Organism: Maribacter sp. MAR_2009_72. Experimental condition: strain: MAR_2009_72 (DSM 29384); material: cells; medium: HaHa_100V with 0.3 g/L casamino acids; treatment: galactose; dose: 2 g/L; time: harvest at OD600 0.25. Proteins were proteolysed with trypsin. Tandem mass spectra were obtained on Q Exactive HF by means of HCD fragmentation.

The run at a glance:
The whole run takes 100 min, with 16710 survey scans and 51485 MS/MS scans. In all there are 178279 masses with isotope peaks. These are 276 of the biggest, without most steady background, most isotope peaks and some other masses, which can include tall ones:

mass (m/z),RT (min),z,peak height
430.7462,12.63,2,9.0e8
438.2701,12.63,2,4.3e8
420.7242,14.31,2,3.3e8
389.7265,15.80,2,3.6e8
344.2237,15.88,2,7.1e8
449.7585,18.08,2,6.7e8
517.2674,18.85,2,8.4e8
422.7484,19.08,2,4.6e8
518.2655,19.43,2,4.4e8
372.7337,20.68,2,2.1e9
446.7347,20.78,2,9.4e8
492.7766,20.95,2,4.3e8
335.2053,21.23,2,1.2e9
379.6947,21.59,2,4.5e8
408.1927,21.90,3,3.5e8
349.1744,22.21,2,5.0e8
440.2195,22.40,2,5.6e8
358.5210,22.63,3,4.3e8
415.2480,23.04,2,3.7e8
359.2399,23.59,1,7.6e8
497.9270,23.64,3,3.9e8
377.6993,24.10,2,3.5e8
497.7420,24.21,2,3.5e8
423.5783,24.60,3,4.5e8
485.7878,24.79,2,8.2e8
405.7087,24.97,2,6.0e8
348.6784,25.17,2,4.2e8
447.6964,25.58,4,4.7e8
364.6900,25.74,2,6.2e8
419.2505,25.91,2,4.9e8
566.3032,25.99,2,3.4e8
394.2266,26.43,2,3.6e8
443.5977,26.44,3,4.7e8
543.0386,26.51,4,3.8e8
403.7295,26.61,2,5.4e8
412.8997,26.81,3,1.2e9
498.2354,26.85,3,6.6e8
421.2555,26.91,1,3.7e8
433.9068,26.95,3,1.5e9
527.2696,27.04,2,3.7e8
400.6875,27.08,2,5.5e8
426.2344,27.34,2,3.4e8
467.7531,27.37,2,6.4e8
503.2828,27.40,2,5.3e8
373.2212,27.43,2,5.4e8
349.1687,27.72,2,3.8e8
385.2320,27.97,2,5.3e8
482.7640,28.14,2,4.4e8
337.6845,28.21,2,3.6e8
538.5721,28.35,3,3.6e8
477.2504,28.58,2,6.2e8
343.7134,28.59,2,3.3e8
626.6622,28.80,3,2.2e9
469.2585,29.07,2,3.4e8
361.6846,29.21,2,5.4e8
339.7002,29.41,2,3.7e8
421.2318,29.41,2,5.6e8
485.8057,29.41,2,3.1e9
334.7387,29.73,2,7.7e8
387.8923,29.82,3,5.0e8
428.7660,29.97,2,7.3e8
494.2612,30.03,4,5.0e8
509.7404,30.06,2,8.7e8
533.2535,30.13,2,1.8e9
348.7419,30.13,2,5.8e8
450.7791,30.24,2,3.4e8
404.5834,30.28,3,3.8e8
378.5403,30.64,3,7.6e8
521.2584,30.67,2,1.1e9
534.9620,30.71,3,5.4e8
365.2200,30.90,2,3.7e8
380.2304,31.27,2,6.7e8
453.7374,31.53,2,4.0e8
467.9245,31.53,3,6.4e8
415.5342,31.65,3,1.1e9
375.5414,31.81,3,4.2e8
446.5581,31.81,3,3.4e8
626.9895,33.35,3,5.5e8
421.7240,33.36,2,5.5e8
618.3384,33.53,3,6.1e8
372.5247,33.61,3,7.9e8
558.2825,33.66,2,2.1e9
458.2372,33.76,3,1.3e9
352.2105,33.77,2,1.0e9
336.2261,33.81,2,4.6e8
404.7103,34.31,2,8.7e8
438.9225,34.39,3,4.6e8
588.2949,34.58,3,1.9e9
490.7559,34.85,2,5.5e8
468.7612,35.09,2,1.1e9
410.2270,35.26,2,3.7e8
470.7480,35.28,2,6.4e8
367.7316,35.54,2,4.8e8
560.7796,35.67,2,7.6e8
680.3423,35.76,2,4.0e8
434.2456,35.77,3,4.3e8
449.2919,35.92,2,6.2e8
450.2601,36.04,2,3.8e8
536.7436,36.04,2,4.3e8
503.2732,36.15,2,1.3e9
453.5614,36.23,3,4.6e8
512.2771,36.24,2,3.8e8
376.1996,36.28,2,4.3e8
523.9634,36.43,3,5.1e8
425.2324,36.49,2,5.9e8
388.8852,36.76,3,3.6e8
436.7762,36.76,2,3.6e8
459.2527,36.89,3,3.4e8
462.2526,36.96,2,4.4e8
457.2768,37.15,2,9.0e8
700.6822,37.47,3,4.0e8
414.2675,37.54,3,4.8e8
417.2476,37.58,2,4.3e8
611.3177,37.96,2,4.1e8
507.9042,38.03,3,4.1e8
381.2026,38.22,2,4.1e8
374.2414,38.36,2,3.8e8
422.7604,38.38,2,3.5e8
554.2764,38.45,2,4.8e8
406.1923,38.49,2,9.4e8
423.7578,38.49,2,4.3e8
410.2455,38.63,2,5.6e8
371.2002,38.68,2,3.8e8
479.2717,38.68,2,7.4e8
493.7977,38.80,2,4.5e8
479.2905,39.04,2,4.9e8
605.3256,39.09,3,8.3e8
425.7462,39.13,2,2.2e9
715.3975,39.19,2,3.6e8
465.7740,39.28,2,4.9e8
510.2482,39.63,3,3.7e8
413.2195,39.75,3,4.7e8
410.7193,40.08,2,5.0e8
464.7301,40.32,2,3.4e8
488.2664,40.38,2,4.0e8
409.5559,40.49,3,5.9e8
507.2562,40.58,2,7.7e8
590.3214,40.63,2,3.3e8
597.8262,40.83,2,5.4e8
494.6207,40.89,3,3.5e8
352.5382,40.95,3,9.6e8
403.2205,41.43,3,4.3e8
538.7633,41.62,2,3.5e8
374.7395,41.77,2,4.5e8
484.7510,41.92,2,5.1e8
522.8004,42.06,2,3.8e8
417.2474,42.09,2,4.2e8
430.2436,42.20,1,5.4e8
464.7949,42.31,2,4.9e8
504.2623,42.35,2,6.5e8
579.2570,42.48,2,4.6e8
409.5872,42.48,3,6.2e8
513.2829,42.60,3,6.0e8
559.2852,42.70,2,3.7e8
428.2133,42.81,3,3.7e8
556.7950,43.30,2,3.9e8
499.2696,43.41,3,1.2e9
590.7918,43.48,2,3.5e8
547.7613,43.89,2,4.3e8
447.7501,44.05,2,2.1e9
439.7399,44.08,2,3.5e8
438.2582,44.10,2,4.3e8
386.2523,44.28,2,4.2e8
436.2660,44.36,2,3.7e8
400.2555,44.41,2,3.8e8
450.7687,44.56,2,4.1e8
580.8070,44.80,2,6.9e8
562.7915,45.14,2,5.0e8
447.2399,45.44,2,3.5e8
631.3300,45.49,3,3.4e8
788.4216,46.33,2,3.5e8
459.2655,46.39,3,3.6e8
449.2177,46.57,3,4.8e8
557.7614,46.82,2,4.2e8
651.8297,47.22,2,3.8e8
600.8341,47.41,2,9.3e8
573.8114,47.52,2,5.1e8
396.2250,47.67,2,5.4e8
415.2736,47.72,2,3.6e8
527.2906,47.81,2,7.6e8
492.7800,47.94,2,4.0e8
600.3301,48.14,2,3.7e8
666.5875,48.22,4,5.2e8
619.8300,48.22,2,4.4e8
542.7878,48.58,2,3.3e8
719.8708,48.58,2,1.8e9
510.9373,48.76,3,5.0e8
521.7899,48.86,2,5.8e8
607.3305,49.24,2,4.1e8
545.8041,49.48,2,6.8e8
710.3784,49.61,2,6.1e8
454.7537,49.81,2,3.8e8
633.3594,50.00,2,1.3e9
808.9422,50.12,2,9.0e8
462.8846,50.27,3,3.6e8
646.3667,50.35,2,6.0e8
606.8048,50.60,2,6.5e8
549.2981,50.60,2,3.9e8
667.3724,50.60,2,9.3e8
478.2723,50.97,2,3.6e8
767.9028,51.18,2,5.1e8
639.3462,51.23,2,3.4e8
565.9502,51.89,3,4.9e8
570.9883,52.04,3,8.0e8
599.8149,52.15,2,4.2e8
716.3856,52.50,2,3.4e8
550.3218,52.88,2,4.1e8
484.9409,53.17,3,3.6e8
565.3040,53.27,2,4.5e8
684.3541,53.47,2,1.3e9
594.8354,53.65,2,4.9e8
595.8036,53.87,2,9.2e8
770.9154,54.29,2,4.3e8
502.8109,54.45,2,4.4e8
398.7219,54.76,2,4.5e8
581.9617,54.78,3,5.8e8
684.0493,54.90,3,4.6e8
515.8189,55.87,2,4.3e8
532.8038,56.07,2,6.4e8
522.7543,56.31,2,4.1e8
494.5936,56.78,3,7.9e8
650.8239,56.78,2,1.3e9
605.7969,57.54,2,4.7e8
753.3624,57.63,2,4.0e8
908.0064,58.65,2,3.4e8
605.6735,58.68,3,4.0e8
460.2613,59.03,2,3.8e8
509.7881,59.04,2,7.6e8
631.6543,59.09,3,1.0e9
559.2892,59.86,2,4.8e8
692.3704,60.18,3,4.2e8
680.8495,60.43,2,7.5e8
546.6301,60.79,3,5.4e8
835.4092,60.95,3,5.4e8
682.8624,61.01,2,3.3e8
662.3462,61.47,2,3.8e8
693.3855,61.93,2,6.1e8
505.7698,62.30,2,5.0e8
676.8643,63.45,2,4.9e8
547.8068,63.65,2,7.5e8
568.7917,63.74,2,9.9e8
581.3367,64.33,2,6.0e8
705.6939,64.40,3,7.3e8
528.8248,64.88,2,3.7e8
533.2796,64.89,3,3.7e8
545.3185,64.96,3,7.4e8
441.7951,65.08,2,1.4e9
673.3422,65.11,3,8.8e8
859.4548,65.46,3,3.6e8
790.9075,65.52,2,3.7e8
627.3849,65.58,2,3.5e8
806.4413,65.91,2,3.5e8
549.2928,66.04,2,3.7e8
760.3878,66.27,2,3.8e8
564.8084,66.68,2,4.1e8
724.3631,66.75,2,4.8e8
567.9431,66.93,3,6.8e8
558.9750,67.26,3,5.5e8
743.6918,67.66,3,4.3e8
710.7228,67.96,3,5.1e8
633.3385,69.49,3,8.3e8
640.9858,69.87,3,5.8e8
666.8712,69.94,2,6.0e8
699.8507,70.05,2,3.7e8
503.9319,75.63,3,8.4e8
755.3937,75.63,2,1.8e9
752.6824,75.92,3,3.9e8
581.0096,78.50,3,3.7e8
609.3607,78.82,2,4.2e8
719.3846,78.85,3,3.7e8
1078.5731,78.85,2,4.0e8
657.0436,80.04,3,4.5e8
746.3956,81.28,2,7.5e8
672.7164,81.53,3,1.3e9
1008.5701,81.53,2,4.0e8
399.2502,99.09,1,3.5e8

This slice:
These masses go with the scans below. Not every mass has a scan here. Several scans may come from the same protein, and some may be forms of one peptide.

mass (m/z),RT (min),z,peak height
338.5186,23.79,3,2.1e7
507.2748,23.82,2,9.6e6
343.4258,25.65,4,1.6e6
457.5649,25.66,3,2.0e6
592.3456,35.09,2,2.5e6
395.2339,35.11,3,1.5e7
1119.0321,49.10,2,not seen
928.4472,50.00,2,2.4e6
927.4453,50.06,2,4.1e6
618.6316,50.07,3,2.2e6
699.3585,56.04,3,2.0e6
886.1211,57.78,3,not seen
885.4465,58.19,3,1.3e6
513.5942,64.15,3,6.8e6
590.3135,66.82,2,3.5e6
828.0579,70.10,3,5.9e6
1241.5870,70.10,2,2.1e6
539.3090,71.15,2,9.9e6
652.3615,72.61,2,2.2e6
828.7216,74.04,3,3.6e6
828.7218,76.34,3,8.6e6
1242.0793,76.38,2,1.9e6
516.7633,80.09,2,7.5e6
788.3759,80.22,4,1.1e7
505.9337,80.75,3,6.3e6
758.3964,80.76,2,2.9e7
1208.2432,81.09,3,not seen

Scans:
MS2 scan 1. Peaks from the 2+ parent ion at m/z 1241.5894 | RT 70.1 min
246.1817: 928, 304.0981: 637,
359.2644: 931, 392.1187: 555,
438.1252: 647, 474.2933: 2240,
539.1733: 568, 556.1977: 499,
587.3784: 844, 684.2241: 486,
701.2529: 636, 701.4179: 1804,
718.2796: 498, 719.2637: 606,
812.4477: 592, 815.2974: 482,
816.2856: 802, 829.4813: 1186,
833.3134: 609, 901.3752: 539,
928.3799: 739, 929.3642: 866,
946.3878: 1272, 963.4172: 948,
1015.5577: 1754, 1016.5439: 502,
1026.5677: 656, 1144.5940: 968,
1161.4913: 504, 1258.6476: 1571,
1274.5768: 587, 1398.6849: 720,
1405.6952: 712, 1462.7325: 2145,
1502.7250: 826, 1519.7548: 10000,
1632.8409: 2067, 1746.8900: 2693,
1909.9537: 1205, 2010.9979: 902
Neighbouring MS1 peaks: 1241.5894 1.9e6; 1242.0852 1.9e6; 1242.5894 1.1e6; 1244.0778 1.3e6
Match: GNNGETYNIGGFNEWQNIDLVK - 99%
Peak labels: 1519.7548: y13, 1746.8900: y15, 474.2933: y4, 1462.7325: y12, 1632.8409: y14, 701.4179: y6, 1015.5577: y8, 1258.6476: y10, 946.3878: b9-NH3, 1909.9537: y16, 829.4813: y7, 1144.5940: y9, 963.4172: b9, 359.2644: y3, 246.1817: y2, 2010.9979: y17, 587.3784: y5, 1502.7250: y13-NH3, 833.3134: b8-NH3, 719.2637: b7-NH3, 812.4477: y7-NH3, 556.1977: b6-NH3, 718.2796: b7-H2O

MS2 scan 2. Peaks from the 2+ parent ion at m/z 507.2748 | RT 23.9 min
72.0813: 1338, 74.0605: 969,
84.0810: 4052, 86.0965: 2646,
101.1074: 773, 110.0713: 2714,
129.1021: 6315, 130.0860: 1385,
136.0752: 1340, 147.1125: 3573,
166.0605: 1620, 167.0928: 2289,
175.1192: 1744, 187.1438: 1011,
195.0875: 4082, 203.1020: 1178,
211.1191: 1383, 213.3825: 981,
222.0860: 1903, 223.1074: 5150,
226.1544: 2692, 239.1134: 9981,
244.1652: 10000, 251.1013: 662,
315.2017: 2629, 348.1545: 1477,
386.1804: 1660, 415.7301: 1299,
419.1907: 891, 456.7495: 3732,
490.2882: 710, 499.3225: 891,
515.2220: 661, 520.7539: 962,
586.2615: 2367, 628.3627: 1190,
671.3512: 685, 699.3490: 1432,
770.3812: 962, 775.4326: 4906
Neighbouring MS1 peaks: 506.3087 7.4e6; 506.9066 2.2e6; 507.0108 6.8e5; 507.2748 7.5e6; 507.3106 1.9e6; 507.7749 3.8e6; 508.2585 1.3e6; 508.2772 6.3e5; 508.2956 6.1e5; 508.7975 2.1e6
Match: THFEAIAPK - 99%
Peak labels: 244.1652: y2, 239.1134: b2, 129.1021: y1-H2O, 775.4326: y7, 84.0810: immonium K-NH3, 456.7495: y8++, 147.1125: y1, 110.0713: immonium H, 226.1544: y2-H2O, 86.0965: immonium L/I, 315.2017: y3, 586.2615: b5, 386.1804: b3, 348.1545: int. FEA, 699.3490: b6, 130.0860: y1-NH3, 211.1191: a2, 628.3627: y6, 74.0605: a1, 770.3812: b7, 499.3225: y5, 101.1074: immonium K, 671.3512: a6, 515.2220: b4

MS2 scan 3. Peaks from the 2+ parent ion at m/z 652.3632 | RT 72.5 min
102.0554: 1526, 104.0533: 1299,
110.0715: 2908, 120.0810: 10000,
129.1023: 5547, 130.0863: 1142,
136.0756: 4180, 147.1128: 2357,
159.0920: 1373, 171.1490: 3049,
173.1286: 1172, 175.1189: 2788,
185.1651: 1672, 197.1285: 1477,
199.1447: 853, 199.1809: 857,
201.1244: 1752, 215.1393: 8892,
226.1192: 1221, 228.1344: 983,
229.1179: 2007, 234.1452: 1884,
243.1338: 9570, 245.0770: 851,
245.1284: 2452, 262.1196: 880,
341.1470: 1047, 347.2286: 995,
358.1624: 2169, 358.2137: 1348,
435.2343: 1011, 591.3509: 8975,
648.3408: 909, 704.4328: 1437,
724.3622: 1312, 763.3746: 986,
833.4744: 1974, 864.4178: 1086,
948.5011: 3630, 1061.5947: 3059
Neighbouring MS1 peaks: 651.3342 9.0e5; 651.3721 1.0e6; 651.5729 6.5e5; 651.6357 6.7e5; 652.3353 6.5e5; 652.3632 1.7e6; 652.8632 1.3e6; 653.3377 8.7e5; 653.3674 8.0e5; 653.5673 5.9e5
Match: LEIDEIPFISK - 99%
Source protein: Thioredoxin reductase (NADPH) (SAMN05192545_0367, A0ABY0U130, Maribacter dokdonensis)
Peak labels: 120.0810: immonium F, 243.1338: b2, 591.3509: y5, 215.1393: a2, 129.1023: y1-H2O, 948.5011: y8, 1061.5947: y9, 245.1284: int. PF, 147.1128: y1, 358.1624: int. EID, 229.1179: int. ID, 833.4744: y7, 234.1452: y2, 201.1244: int. IS, 102.0554: immonium E, 704.4328: y6, 358.2137: int. IPF, 173.1286: int. IS-CO, 130.0863: y1-NH3, 347.2286: y3, 245.0770: int. DE

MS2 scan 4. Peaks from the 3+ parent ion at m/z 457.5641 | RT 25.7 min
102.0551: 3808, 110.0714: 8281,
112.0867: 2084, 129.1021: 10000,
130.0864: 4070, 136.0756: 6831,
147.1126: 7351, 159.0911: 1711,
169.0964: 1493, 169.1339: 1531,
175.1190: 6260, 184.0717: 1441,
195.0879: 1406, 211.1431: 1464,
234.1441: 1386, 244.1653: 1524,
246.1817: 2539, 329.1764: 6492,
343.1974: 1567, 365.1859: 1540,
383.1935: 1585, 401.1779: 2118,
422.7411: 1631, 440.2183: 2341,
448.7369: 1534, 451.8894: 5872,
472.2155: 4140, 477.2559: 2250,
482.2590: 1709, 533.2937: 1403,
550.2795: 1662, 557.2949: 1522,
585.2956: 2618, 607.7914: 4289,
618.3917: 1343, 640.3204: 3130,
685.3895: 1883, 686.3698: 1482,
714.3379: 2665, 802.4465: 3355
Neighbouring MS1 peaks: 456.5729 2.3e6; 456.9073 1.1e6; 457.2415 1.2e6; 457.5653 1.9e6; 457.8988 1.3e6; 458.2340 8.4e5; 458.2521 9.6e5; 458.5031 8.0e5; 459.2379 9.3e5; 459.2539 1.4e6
Match: RDEALEYYRR - 99%
Source protein: Thioredoxin reductase (NADPH) (SAMN05192545_0367, A0ABY0U130, Maribacter dokdonensis)
Peak labels: 136.0756: immonium Y, 329.1764: y4++, 175.1190: y1, 451.8894: p-NH3+++, 607.7914: y9++, 472.2155: b4, 102.0551: immonium E, 640.3204: y4-NH3, 714.3379: b6, 585.2956: b5, 477.2559: y3-NH3, 401.1779: b3, 112.0867: immonium R-NH3, 550.2795: y8++

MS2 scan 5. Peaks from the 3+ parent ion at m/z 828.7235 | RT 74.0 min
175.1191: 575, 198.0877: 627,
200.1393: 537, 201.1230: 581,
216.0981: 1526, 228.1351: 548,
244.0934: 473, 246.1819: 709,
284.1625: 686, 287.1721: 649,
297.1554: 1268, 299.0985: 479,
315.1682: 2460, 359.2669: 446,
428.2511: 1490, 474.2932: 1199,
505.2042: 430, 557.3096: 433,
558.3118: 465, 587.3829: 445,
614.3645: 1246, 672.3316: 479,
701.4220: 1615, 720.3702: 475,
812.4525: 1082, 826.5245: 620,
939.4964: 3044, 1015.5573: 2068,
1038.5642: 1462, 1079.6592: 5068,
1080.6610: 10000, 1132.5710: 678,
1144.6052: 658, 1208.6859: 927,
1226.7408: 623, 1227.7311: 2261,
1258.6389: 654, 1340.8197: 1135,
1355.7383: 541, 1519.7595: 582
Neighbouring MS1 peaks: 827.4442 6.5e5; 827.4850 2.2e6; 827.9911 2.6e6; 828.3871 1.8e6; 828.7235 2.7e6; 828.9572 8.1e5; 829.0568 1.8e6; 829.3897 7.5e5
Match: GNN(deam)GETYNIGGFNEWQNIDLVK with an M+1 precursor - 60%; else GN(deam)NGETYNIGGFNEWQNIDLVK with an M+1 precursor - 15%; else GNNGETYN(deam)IGGFNEWQNIDLVK with an M+1 precursor - 10%; else GNNGETYNIGGFNEWQNIDLVK with an M+2 precursor - 5%
Peak labels (top candidate): 1015.5573: y8, 701.4220: y6, 474.2932: y4, 812.4525: y7-NH3, 246.1819: y2, 1144.6052: y9, 1258.6389: y10, 1519.7595: y13, 359.2669: y3, 587.3829: y5

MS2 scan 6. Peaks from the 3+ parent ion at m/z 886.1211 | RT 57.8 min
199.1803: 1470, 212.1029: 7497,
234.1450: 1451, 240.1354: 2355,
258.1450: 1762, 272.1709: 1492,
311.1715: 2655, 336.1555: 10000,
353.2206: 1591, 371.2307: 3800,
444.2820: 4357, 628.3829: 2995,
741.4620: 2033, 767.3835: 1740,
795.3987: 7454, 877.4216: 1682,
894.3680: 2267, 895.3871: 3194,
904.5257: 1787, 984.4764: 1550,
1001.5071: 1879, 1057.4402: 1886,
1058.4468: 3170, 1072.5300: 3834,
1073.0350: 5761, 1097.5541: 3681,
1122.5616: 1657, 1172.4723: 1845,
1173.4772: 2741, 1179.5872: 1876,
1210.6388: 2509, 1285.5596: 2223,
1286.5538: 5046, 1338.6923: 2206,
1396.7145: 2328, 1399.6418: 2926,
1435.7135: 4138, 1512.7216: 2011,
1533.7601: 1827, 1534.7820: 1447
Match: LSPNVGAGVYYHTNNYYLGLSVPR with an M+2 precursor - 85%
Peak labels: 1073.0350: y19++ iso1, 1072.5300: y19++, 371.2307: y7++, 628.3829: y6, 1396.7145: y12, 741.4620: y7, 1533.7601: y13, 904.5257: y8, 767.3835: y13++, 272.1709: y2

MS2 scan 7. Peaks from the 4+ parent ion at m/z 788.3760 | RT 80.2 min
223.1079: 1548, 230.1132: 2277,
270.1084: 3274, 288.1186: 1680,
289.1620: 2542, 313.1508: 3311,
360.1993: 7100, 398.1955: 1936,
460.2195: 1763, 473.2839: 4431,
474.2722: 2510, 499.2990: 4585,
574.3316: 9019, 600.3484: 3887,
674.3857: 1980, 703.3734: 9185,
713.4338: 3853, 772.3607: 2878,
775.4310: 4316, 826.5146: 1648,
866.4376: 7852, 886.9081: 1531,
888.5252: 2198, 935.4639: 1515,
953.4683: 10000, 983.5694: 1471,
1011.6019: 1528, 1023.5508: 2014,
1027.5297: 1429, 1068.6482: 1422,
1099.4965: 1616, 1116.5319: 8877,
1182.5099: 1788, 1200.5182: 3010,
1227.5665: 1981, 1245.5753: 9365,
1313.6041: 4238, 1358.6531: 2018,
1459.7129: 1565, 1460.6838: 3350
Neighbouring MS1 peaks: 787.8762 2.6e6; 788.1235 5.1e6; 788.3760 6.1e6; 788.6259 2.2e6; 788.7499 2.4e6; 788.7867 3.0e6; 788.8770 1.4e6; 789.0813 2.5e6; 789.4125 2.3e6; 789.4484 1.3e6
Match: GTEVTFHPDDTIFTQTIEYSYETLANR with an M+2 precursor - 98%
Peak labels: 953.4683: y8, 1245.5753: y10, 703.3734: y6, 574.3316: y5, 1116.5319: y9, 866.4376: y7, 360.1993: y3, 473.2839: y4, 1313.6041: b12, 270.1084: b3-H2O, 1200.5182: b11, 772.3607: b7, 289.1620: y2, 230.1132: int. TQ, 1358.6531: y11, 1227.5665: y10-H2O, 1182.5099: b11-H2O, 288.1186: b3, 1099.4965: y9-NH3, 1459.7129: y12, 886.9081: b16-H2O++, 935.4639: y8-H2O

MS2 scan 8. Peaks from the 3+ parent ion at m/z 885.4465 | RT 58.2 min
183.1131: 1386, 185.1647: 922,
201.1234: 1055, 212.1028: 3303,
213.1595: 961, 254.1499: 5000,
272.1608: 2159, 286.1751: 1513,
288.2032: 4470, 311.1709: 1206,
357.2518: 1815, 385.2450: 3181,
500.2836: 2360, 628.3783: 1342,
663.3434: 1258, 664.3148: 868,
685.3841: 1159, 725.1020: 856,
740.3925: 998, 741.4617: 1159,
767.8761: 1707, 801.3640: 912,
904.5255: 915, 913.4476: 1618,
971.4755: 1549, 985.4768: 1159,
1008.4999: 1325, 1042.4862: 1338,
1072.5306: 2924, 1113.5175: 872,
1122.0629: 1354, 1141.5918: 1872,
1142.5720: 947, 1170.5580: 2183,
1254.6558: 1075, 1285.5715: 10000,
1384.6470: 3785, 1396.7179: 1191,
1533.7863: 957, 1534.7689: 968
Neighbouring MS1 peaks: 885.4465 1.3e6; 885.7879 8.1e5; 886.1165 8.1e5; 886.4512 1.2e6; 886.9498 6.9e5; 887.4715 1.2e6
Match: LSPNVGAGVYYHTNNYYLGLSVPR - 90%
Peak labels: 1072.5306: y19++, 1170.5580: y21-NH3++, 971.4755: y16-NH3++, 183.1131: b2-H2O, 1122.0629: y20++, 628.3783: y6, 1042.4862: b19++, 1008.4999: y17++, 311.1709: int. PNV, 1396.7179: y12, 741.4617: y7, 201.1234: b2, 1533.7863: y13, 1142.5720: b21++, 904.5255: y8

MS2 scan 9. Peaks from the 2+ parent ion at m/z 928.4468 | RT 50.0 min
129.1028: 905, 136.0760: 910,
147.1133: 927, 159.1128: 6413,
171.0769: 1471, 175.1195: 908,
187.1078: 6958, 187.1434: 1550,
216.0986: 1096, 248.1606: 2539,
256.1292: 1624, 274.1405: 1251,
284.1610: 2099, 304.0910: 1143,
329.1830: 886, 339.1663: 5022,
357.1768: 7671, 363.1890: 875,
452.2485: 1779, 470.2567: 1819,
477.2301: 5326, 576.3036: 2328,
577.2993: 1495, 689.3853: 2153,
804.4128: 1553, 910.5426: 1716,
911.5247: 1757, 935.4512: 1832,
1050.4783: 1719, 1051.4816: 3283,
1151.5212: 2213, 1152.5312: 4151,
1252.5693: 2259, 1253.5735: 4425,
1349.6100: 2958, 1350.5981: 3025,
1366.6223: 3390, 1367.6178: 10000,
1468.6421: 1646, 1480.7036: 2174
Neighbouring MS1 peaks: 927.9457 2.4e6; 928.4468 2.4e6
Match: SVSTINTTDMDLVNDTK with an M+2 precursor - 95%
Peak labels: 1367.6178: y12 iso1, 357.1768: b4-H2O, 187.1078: b2, 159.1128: a2, 477.2301: y4, 1253.5735: y11 iso1, 1152.5312: y10 iso1, 1366.6223: y12, 1051.4816: b10 iso1, 248.1606: y2, 576.3036: y5, 1252.5693: y11, 1151.5212: y10, 689.3853: y6, 935.4512: y8, 470.2567: b5-H2O, 1050.4783: b10, 256.1292: b3-H2O, 804.4128: b8, 274.1405: b3, 216.0986: int. NT, 147.1133: y1, 129.1028: y1-H2O, 329.1830: int. TIN, 363.1890: y3

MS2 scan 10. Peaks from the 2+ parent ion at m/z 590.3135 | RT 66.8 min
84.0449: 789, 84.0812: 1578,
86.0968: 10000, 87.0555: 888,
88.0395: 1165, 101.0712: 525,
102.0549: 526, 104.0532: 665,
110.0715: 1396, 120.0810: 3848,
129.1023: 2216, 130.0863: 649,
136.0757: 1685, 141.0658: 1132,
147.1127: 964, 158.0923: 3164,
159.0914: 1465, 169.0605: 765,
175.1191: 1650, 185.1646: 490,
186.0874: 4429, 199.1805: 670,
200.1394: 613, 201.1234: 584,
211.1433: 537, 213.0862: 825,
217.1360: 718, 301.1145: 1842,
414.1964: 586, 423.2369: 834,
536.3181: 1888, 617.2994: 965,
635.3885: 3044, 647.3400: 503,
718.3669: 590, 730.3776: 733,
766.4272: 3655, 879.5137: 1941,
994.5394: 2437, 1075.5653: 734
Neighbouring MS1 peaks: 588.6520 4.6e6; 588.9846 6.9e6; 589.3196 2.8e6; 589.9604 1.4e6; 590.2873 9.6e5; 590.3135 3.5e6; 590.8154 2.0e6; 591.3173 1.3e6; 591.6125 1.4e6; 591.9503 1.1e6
Match: NADLMVIFTR - 99%
Source protein: ThuA domain-containing protein (V1I91_14325, A0ABU7IWT7, Maribacter cobaltidurans)
Peak labels: 86.0968: immonium L/I, 186.0874: b2, 120.0810: immonium F, 766.4272: y6, 158.0923: a2, 635.3885: y5, 994.5394: y8, 879.5137: y7, 536.3181: y4, 301.1145: b3, 175.1191: y1, 88.0395: immonium D, 87.0555: a1, 423.2369: y3, 169.0605: b2-NH3, 104.0532: immonium M, 414.1964: b4

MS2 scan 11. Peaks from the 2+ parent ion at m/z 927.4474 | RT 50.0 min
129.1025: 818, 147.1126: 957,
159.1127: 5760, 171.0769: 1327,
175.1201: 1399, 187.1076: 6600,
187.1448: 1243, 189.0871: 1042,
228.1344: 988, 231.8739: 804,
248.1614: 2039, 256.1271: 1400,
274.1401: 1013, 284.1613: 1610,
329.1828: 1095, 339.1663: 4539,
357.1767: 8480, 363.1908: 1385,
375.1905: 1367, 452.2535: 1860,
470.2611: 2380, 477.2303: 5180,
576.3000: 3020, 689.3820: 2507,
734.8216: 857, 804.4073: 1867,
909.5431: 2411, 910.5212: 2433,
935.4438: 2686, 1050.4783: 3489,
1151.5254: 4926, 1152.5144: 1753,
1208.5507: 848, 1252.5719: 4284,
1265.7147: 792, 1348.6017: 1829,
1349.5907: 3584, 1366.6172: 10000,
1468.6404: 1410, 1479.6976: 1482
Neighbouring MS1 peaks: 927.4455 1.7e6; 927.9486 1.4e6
Match: SVSTINTTDMDLVNDTK - 99%
Peak labels: 1366.6172: y12, 357.1767: b4-H2O, 187.1076: b2, 159.1127: a2, 477.2303: y4, 1151.5254: y10, 1252.5719: y11, 1349.5907: y12-NH3, 1050.4783: b10, 576.3000: y5, 935.4438: y8, 689.3820: y6, 470.2611: b5-H2O, 248.1614: y2, 804.4073: b8, 1348.6017: y12-H2O, 1479.6976: y13, 256.1271: b3-H2O, 363.1908: y3, 375.1905: b4, 171.0769: int. ST-H2O, 329.1828: int. TIN, 189.0871: int. ST, 274.1401: b3, 228.1344: int. IN, 147.1126: y1, 129.1025: y1-H2O

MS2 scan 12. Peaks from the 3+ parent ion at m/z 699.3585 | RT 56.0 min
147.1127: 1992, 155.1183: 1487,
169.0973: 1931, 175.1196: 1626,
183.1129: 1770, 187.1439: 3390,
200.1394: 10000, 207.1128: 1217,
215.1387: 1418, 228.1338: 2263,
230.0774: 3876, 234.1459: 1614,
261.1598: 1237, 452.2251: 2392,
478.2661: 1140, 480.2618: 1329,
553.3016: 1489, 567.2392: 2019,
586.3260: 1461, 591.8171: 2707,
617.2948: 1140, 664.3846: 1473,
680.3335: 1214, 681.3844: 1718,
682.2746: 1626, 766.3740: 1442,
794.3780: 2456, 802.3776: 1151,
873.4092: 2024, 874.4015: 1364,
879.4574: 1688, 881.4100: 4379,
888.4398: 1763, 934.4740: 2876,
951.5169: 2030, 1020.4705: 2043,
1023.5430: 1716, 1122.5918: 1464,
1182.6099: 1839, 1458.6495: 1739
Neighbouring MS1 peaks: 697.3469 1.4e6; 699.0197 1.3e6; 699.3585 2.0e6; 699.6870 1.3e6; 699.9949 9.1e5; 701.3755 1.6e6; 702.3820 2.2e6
Match: unassigned

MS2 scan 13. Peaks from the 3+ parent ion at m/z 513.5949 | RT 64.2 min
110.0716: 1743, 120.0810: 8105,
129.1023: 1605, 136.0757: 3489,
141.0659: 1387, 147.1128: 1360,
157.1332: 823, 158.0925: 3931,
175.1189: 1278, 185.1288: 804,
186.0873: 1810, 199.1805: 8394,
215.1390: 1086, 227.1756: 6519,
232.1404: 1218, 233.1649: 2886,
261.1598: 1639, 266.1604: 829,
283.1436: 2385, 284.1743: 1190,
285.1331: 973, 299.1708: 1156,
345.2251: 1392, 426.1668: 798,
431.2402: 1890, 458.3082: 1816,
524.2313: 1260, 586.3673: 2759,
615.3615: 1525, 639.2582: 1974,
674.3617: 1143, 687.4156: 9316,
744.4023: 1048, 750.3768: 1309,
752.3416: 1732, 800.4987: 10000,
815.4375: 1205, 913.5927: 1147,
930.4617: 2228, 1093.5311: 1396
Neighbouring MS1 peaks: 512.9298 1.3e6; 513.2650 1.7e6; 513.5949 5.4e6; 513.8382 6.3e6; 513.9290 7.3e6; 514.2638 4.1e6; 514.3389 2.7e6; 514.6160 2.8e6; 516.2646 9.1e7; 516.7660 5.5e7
Match: NALFYDAEAIFHK - 99%
Peak labels: 120.0810: immonium F, 158.0925: a2, 136.0757: immonium Y, 930.4617: y8, 431.2402: y3, 186.0873: b2, 110.0716: immonium H, 129.1023: y1-H2O, 615.3615: y5, 1093.5311: y9, 147.1128: y1, 815.4375: y7, 284.1743: y2, 299.1708: b3, 744.4023: y6, 266.1604: y2-H2O, 426.1668: int. FYD
Probably mixed in: LLITQLIGR/2 at m/z 513.84, with 175.1189: y1, 227.1756: b2, 232.1404: y2, 345.2251: y3, 458.3082: y4, 586.3673: y5, 687.4156: y6, 800.4987: y7

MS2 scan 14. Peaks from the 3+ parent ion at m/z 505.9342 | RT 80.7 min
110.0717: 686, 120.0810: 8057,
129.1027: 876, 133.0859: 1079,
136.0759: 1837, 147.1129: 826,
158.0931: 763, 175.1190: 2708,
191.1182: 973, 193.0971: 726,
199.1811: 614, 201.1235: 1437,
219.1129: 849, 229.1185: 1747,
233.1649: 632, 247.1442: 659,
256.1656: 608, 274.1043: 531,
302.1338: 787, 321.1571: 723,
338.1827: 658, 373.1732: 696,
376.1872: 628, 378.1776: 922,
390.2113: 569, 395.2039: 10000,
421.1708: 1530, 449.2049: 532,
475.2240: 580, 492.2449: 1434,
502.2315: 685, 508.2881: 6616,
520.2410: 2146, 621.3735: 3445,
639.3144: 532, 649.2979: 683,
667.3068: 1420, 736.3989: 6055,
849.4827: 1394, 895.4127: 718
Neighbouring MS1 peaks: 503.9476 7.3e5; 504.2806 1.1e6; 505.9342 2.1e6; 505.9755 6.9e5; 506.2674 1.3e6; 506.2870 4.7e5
Match: FASDVFIDLLGYR - 99%
Peak labels: 395.2039: y3, 120.0810: immonium F, 508.2881: y4, 736.3989: y6, 621.3735: y5, 175.1190: y1, 520.2410: b5, 136.0759: immonium Y, 229.1185: int. ID, 421.1708: b4, 201.1235: int. ID-CO, 492.2449: a5, 667.3068: b6, 849.4827: y7, 191.1182: a2, 378.1776: y3-NH3, 219.1129: b2, 302.1338: int. SDV, 158.0931: y1-NH3, 321.1571: y2-NH3, 895.4127: b8, 373.1732: int. ASDV, 502.2315: b5-H2O, 649.2979: b6-H2O, 247.1442: int. VF, 338.1827: y2, 376.1872: int. FID, 449.2049: int. SDVF, 639.3144: a6, 274.1043: int. ASD

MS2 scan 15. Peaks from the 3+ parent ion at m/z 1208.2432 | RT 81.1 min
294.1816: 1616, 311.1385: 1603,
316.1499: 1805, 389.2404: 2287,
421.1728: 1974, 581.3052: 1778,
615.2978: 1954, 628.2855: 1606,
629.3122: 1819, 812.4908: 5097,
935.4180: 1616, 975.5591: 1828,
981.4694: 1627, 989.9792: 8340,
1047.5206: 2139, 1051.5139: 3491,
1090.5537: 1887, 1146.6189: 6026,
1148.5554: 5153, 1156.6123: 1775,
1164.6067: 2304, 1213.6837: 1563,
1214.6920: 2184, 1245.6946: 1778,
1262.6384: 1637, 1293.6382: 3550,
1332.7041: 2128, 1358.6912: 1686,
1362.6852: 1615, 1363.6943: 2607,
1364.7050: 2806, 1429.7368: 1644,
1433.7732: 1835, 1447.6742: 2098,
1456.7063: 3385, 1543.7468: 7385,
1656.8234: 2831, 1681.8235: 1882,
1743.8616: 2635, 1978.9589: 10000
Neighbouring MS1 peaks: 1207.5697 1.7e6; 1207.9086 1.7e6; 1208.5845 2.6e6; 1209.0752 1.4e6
Match: AILDSEVYQEYMSIPSSDYASDKEFIMTLFK with an M+2 precursor - 55%
Peak labels: 1978.9589: y17, 989.9792: y17++, 1148.5554: b10, 421.1728: int. YQE, 629.3122: b6, 316.1499: int. LDS, 1358.6912: y11, 1429.7368: y12, 981.4694: y17-NH3++, 294.1816: y2

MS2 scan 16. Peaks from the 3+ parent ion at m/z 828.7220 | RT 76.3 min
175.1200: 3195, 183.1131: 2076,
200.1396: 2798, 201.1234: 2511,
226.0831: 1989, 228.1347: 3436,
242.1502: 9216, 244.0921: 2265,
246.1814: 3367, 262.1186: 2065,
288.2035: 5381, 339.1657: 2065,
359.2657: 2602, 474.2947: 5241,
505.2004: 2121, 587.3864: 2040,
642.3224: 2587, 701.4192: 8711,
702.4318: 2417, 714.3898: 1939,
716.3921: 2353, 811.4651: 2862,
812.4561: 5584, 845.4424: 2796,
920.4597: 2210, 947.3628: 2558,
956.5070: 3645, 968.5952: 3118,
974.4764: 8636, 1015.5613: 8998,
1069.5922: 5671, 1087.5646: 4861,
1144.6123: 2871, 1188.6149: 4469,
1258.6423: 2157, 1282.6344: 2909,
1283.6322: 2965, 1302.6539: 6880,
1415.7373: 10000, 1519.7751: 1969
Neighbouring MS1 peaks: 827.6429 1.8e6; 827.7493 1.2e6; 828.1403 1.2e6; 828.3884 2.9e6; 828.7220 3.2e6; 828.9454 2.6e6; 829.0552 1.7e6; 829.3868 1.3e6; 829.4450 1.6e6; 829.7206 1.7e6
Match: GNN(deam)GETYNIGGFNEWQNIDLVK with an M+1 precursor - 65%; else GN(deam)NGETYNIGGFNEWQNIDLVK with an M+1 precursor - 15%; else GNNGETYN(deam)IGGFNEWQNIDLVK with an M+1 precursor - 5%
Peak labels (top candidate): 1015.5613: y8, 701.4192: y6, 812.4561: y7-NH3, 474.2947: y4, 228.1347: int. IGG, 246.1814: y2, 1144.6123: y9, 811.4651: y7-H2O, 359.2657: y3, 947.3628: b9-NH3, 1258.6423: y10, 262.1186: int. GGF, 587.3864: y5, 1519.7751: y13

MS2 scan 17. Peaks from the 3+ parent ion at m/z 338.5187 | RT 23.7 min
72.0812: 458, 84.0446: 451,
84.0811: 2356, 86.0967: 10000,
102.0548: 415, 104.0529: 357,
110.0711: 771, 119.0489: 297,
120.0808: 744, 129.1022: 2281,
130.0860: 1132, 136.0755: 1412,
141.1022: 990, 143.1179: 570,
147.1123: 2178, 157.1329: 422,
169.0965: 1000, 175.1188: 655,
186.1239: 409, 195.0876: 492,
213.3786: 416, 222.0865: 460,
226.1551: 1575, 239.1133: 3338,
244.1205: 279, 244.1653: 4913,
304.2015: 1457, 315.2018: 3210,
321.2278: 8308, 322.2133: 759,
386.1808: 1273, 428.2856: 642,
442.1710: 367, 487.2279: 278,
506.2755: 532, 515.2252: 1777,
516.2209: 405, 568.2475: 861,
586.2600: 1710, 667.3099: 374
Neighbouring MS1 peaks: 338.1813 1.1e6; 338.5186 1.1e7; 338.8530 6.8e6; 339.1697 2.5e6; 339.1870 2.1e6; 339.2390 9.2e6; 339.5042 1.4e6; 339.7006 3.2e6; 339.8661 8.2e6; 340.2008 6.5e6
The same neutral mass as scan 2, in a different charge state and at about the same time. Recurring here: scan 2's b2, b3, b4, b5, y1, y2 and y3.
Match: THFEAIAPK - 99%
Peak labels: 86.0967: immonium L/I, 244.1653: y2, 239.1133: b2, 315.2018: y3, 84.0811: immonium K-NH3, 129.1022: y1-H2O, 147.1123: y1, 515.2252: b4, 586.2600: b5, 226.1551: y2-H2O, 386.1808: b3, 130.0860: y1-NH3, 169.0965: int. AP, 141.1022: int. AP-CO, 568.2475: b5-H2O, 110.0711: immonium H, 120.0808: immonium F, 428.2856: y4, 84.0446: immonium E-H2O, 102.0548: immonium E, 487.2279: a4

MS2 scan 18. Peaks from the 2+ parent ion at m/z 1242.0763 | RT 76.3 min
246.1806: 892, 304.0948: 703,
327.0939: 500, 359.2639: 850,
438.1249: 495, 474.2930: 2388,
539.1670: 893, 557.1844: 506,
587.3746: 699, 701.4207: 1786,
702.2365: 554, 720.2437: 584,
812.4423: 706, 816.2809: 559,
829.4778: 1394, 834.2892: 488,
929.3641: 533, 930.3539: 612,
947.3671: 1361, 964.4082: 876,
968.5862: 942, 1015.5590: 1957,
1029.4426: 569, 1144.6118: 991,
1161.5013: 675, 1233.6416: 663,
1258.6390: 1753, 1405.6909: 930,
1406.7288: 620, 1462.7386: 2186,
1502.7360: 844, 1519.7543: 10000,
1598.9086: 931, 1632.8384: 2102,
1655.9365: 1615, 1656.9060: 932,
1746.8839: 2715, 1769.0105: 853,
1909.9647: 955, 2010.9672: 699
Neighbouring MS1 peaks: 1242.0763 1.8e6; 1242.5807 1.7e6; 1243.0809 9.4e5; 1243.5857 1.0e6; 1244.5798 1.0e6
Compared with scan 1, this peptide measures about 0.97 Da heavier. Shared peaks include that scan's y9, y10, y12, y13, y14, y15, y16 and y17. Moved by the same mass: that scan's b9 to 964.4082.
Match: GNN(deam)GETYNIGGFNEWQNIDLVK - 60%; else GN(deam)NGETYNIGGFNEWQNIDLVK - 25%
Peak labels (top candidate): 1519.7543: y13, 1746.8839: y15, 474.2930: y4, 1462.7386: y12, 1632.8384: y14, 1015.5590: y8, 701.4207: y6, 1258.6390: y10, 829.4778: y7, 947.3671: b9-NH3, 1144.6118: y9, 1909.9647: y16, 1405.6909: y11, 246.1806: y2, 964.4082: b9, 359.2639: y3, 1502.7360: y13-NH3, 812.4423: y7-NH3, 2010.9672: y17, 587.3746: y5, 720.2437: b7-NH3, 557.1844: b6-NH3, 327.0939: b4-NH3, 834.2892: b8-NH3

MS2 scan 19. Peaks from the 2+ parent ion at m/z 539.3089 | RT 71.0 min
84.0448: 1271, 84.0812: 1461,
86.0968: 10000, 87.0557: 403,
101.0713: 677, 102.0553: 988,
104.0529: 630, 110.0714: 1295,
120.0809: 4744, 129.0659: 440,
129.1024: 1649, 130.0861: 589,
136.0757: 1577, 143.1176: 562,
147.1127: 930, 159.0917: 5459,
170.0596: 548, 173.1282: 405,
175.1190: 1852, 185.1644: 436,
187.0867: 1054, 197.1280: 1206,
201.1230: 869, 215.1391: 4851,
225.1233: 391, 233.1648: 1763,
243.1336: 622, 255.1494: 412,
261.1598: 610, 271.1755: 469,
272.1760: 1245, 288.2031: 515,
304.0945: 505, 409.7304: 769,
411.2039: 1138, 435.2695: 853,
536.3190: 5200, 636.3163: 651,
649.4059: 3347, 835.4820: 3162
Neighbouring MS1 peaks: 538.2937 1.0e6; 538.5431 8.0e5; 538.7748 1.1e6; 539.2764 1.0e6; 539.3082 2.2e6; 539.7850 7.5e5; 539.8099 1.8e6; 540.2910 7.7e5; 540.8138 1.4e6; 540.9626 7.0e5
Match: EIWITFIR - 99%
Source protein: Uncharacterized protein (V1I91_19365, A0ABU7IZ19, Maribacter cobaltidurans)
Peak labels: 86.0968: immonium L/I, 159.0917: immonium W, 536.3190: y4, 215.1391: a2, 120.0809: immonium F, 649.4059: y5, 835.4820: y6, 175.1190: y1, 233.1648: int. FI-CO, 84.0448: immonium E-H2O, 411.2039: b3-H2O, 102.0553: a1, 435.2695: y3, 409.7304: y6-NH3++, 243.1336: b2, 261.1598: int. FI, 288.2031: y2, 271.1755: y2-NH3, 225.1233: b2-H2O

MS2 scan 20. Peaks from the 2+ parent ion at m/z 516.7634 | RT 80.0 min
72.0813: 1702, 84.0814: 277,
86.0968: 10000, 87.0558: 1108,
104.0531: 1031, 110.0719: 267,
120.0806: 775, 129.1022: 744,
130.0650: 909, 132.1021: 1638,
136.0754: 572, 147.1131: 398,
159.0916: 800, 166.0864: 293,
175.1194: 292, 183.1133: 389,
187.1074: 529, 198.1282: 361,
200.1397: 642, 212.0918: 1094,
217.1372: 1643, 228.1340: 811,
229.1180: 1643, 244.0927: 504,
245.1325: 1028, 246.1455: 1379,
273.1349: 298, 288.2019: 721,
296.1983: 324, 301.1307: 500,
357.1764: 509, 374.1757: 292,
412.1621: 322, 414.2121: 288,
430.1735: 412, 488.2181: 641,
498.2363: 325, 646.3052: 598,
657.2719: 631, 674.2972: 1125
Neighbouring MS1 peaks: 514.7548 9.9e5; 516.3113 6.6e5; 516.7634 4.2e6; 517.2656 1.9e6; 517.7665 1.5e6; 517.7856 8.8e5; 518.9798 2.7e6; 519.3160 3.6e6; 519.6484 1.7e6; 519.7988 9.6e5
Match: MLENWLNL - 99%
Peak labels: 86.0968: immonium L/I, 217.1372: a2, 229.1180: y2-NH3, 132.1021: y1, 246.1455: y2, 674.2972: b5, 87.0558: immonium N, 104.0531: immonium M, 245.1325: b2, 228.1340: y2-H2O, 159.0916: immonium W, 488.2181: b4, 657.2719: b5-NH3, 646.3052: a5, 357.1764: int. LEN, 244.0927: int. EN, 301.1307: int. NW, 430.1735: int. ENW, 412.1621: int. ENW-H2O, 273.1349: int. NW-CO, 374.1757: b3, 414.2121: int. NWL

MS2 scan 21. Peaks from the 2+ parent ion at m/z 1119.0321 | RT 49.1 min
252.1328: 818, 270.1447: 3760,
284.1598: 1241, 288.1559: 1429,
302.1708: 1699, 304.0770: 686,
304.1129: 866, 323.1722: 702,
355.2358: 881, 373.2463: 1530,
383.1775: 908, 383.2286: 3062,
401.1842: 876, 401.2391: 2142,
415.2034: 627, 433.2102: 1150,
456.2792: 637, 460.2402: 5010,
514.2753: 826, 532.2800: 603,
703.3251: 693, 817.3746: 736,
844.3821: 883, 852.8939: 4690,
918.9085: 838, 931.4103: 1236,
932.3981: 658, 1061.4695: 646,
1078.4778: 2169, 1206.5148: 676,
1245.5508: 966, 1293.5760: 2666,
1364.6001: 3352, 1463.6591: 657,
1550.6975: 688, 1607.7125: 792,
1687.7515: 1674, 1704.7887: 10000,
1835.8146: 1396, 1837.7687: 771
Match: VSTIMPGSVASQFNNNEPSEK with an M+1 precursor - 99%
Peak labels: 1704.7887: y16, 460.2402: y4, 852.8939: y16++, 270.1447: b3-H2O, 1364.6001: y12, 383.2286: b4-H2O, 1293.5760: y11, 1078.4778: y9, 401.2391: b4, 302.1708: int. STI, 1687.7515: y16-NH3, 373.2463: a4, 288.1559: b3, 1835.8146: y17, 284.1598: int. STI-H2O, 931.4103: y8, 433.2102: int. STIM, 844.3821: y16-NH3++, 514.2753: b5-H2O, 1607.7125: y15, 817.3746: y7, 703.3251: y6, 1550.6975: y14, 1206.5148: y10, 1463.6591: y13, 1061.4695: y9-NH3, 532.2800: b5

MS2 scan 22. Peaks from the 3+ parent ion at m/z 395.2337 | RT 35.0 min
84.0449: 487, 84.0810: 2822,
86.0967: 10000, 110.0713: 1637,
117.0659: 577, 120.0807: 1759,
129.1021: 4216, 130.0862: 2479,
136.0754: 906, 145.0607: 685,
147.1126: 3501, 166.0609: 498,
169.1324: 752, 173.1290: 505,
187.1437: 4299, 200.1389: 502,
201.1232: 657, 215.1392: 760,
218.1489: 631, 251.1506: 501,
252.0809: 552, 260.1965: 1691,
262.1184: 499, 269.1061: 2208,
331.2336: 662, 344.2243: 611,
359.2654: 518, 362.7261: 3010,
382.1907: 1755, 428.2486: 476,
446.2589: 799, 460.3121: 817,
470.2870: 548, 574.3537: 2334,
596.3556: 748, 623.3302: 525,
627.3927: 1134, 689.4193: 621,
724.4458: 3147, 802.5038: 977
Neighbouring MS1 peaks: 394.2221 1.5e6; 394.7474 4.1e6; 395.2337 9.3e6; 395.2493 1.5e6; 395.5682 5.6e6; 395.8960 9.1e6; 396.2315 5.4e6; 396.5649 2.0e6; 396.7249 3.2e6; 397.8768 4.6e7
Match: LMHLGATTVIK - 99%
Peak labels: 86.0967: immonium L/I, 129.1021: y1-H2O, 147.1126: y1, 84.0810: immonium K-NH3, 130.0862: y1-NH3, 269.1061: int. MH, 382.1907: b3, 260.1965: y2, 110.0713: immonium H, 802.5038: y8, 460.3121: y4, 201.1232: int. TV, 689.4193: y7, 470.2870: y9++, 623.3302: b6, 359.2654: y3, 173.1290: int. TV-CO, 251.1506: int. HL

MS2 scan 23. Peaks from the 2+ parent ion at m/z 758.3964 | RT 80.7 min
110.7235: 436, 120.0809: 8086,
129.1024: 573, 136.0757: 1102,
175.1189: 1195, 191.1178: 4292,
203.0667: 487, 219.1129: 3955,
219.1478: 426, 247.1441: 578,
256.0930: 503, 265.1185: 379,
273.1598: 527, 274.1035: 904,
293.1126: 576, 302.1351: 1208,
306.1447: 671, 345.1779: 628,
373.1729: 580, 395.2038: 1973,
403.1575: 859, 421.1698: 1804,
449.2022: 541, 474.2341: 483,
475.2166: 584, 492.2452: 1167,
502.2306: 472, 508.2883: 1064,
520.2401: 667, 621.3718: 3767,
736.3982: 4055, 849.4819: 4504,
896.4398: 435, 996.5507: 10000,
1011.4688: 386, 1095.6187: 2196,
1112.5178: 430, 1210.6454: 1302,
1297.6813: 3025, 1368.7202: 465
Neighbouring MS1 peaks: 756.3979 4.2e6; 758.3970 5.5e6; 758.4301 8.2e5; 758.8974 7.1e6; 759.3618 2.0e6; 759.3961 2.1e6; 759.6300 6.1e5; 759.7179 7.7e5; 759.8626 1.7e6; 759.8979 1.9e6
Same neutral mass as scan 14, in a different charge state and at about the same time. Shared peaks include that scan's b4, b5, y1, y3, y4, y5, y6 and y7.
Match: FASDVFIDLLGYR - 99%
Peak labels: 996.5507: y8, 120.0809: immonium F, 849.4819: y7, 191.1178: a2, 736.3982: y6, 219.1129: b2, 621.3718: y5, 1297.6813: y11, 1095.6187: y9, 395.2038: y3, 421.1698: b4, 1210.6454: y10, 302.1351: int. SDV, 175.1189: y1, 492.2452: a5, 136.0757: immonium Y, 508.2883: y4, 274.1035: int. ASD, 403.1575: b4-H2O, 306.1447: b3, 520.2401: b5, 373.1729: int. ASDV, 247.1441: int. VF, 449.2022: int. SDVF, 256.0930: int. ASD-H2O, 203.0667: int. SD, 502.2306: b5-H2O, 1368.7202: y12, 219.1478: int. VF-CO

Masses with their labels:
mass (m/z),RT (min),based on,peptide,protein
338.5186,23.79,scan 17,THFEAIAPK,-
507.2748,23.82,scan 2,THFEAIAPK,-
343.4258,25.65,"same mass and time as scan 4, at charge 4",RDEALEYYRR,Thioredoxin reductase (NADPH) (A0ABY0U130)
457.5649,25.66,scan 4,RDEALEYYRR,Thioredoxin reductase (NADPH) (A0ABY0U130)
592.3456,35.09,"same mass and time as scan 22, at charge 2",LMHLGATTVIK,-
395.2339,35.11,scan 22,LMHLGATTVIK,-
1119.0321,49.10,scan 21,VSTIMPGSVASQFNNNEPSEK with an M+1 precursor,-
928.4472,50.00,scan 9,SVSTINTTDMDLVNDTK with an M+2 precursor,-
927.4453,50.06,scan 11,SVSTINTTDMDLVNDTK,-
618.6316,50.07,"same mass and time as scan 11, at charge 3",SVSTINTTDMDLVNDTK,-
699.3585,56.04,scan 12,unassigned,-
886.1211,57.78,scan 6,LSPNVGAGVYYHTNNYYLGLSVPR with an M+2 precursor,-
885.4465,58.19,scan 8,LSPNVGAGVYYHTNNYYLGLSVPR,-
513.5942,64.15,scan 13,NALFYDAEAIFHK,-
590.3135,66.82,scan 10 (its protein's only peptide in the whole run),NADLMVIFTR,ThuA domain-containing protein (A0ABU7IWT7) (rests on one peptide)
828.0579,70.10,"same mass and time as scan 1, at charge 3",GNNGETYNIGGFNEWQNIDLVK,-
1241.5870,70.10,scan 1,GNNGETYNIGGFNEWQNIDLVK,-
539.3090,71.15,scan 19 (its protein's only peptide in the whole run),EIWITFIR,Uncharacterized protein (A0ABU7IZ19) (rests on one peptide)
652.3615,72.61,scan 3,LEIDEIPFISK,Thioredoxin reductase (NADPH) (A0ABY0U130)
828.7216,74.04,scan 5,GNN(deam)GETYNIGGFNEWQNIDLVK with an M+1 precursor (uncertain),-
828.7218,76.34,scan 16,GNN(deam)GETYNIGGFNEWQNIDLVK with an M+1 precursor (uncertain),-
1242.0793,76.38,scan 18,GNN(deam)GETYNIGGFNEWQNIDLVK (uncertain),-
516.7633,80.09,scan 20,MLENWLNL,-
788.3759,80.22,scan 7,GTEVTFHPDDTIFTQTIEYSYETLANR with an M+2 precursor,-
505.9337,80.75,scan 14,FASDVFIDLLGYR,-
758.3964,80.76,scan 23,FASDVFIDLLGYR,-
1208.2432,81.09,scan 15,AILDSEVYQEYMSIPSSDYASDKEFIMTLFK with an M+2 precursor (uncertain),-

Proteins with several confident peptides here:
- Scans 3 and 4: 2 peptides of Thioredoxin reductase (NADPH) (SAMN05192545_0367, A0ABY0U130, Maribacter dokdonensis). These scans cover residues 58-68 and 74-83 of its 325 residues.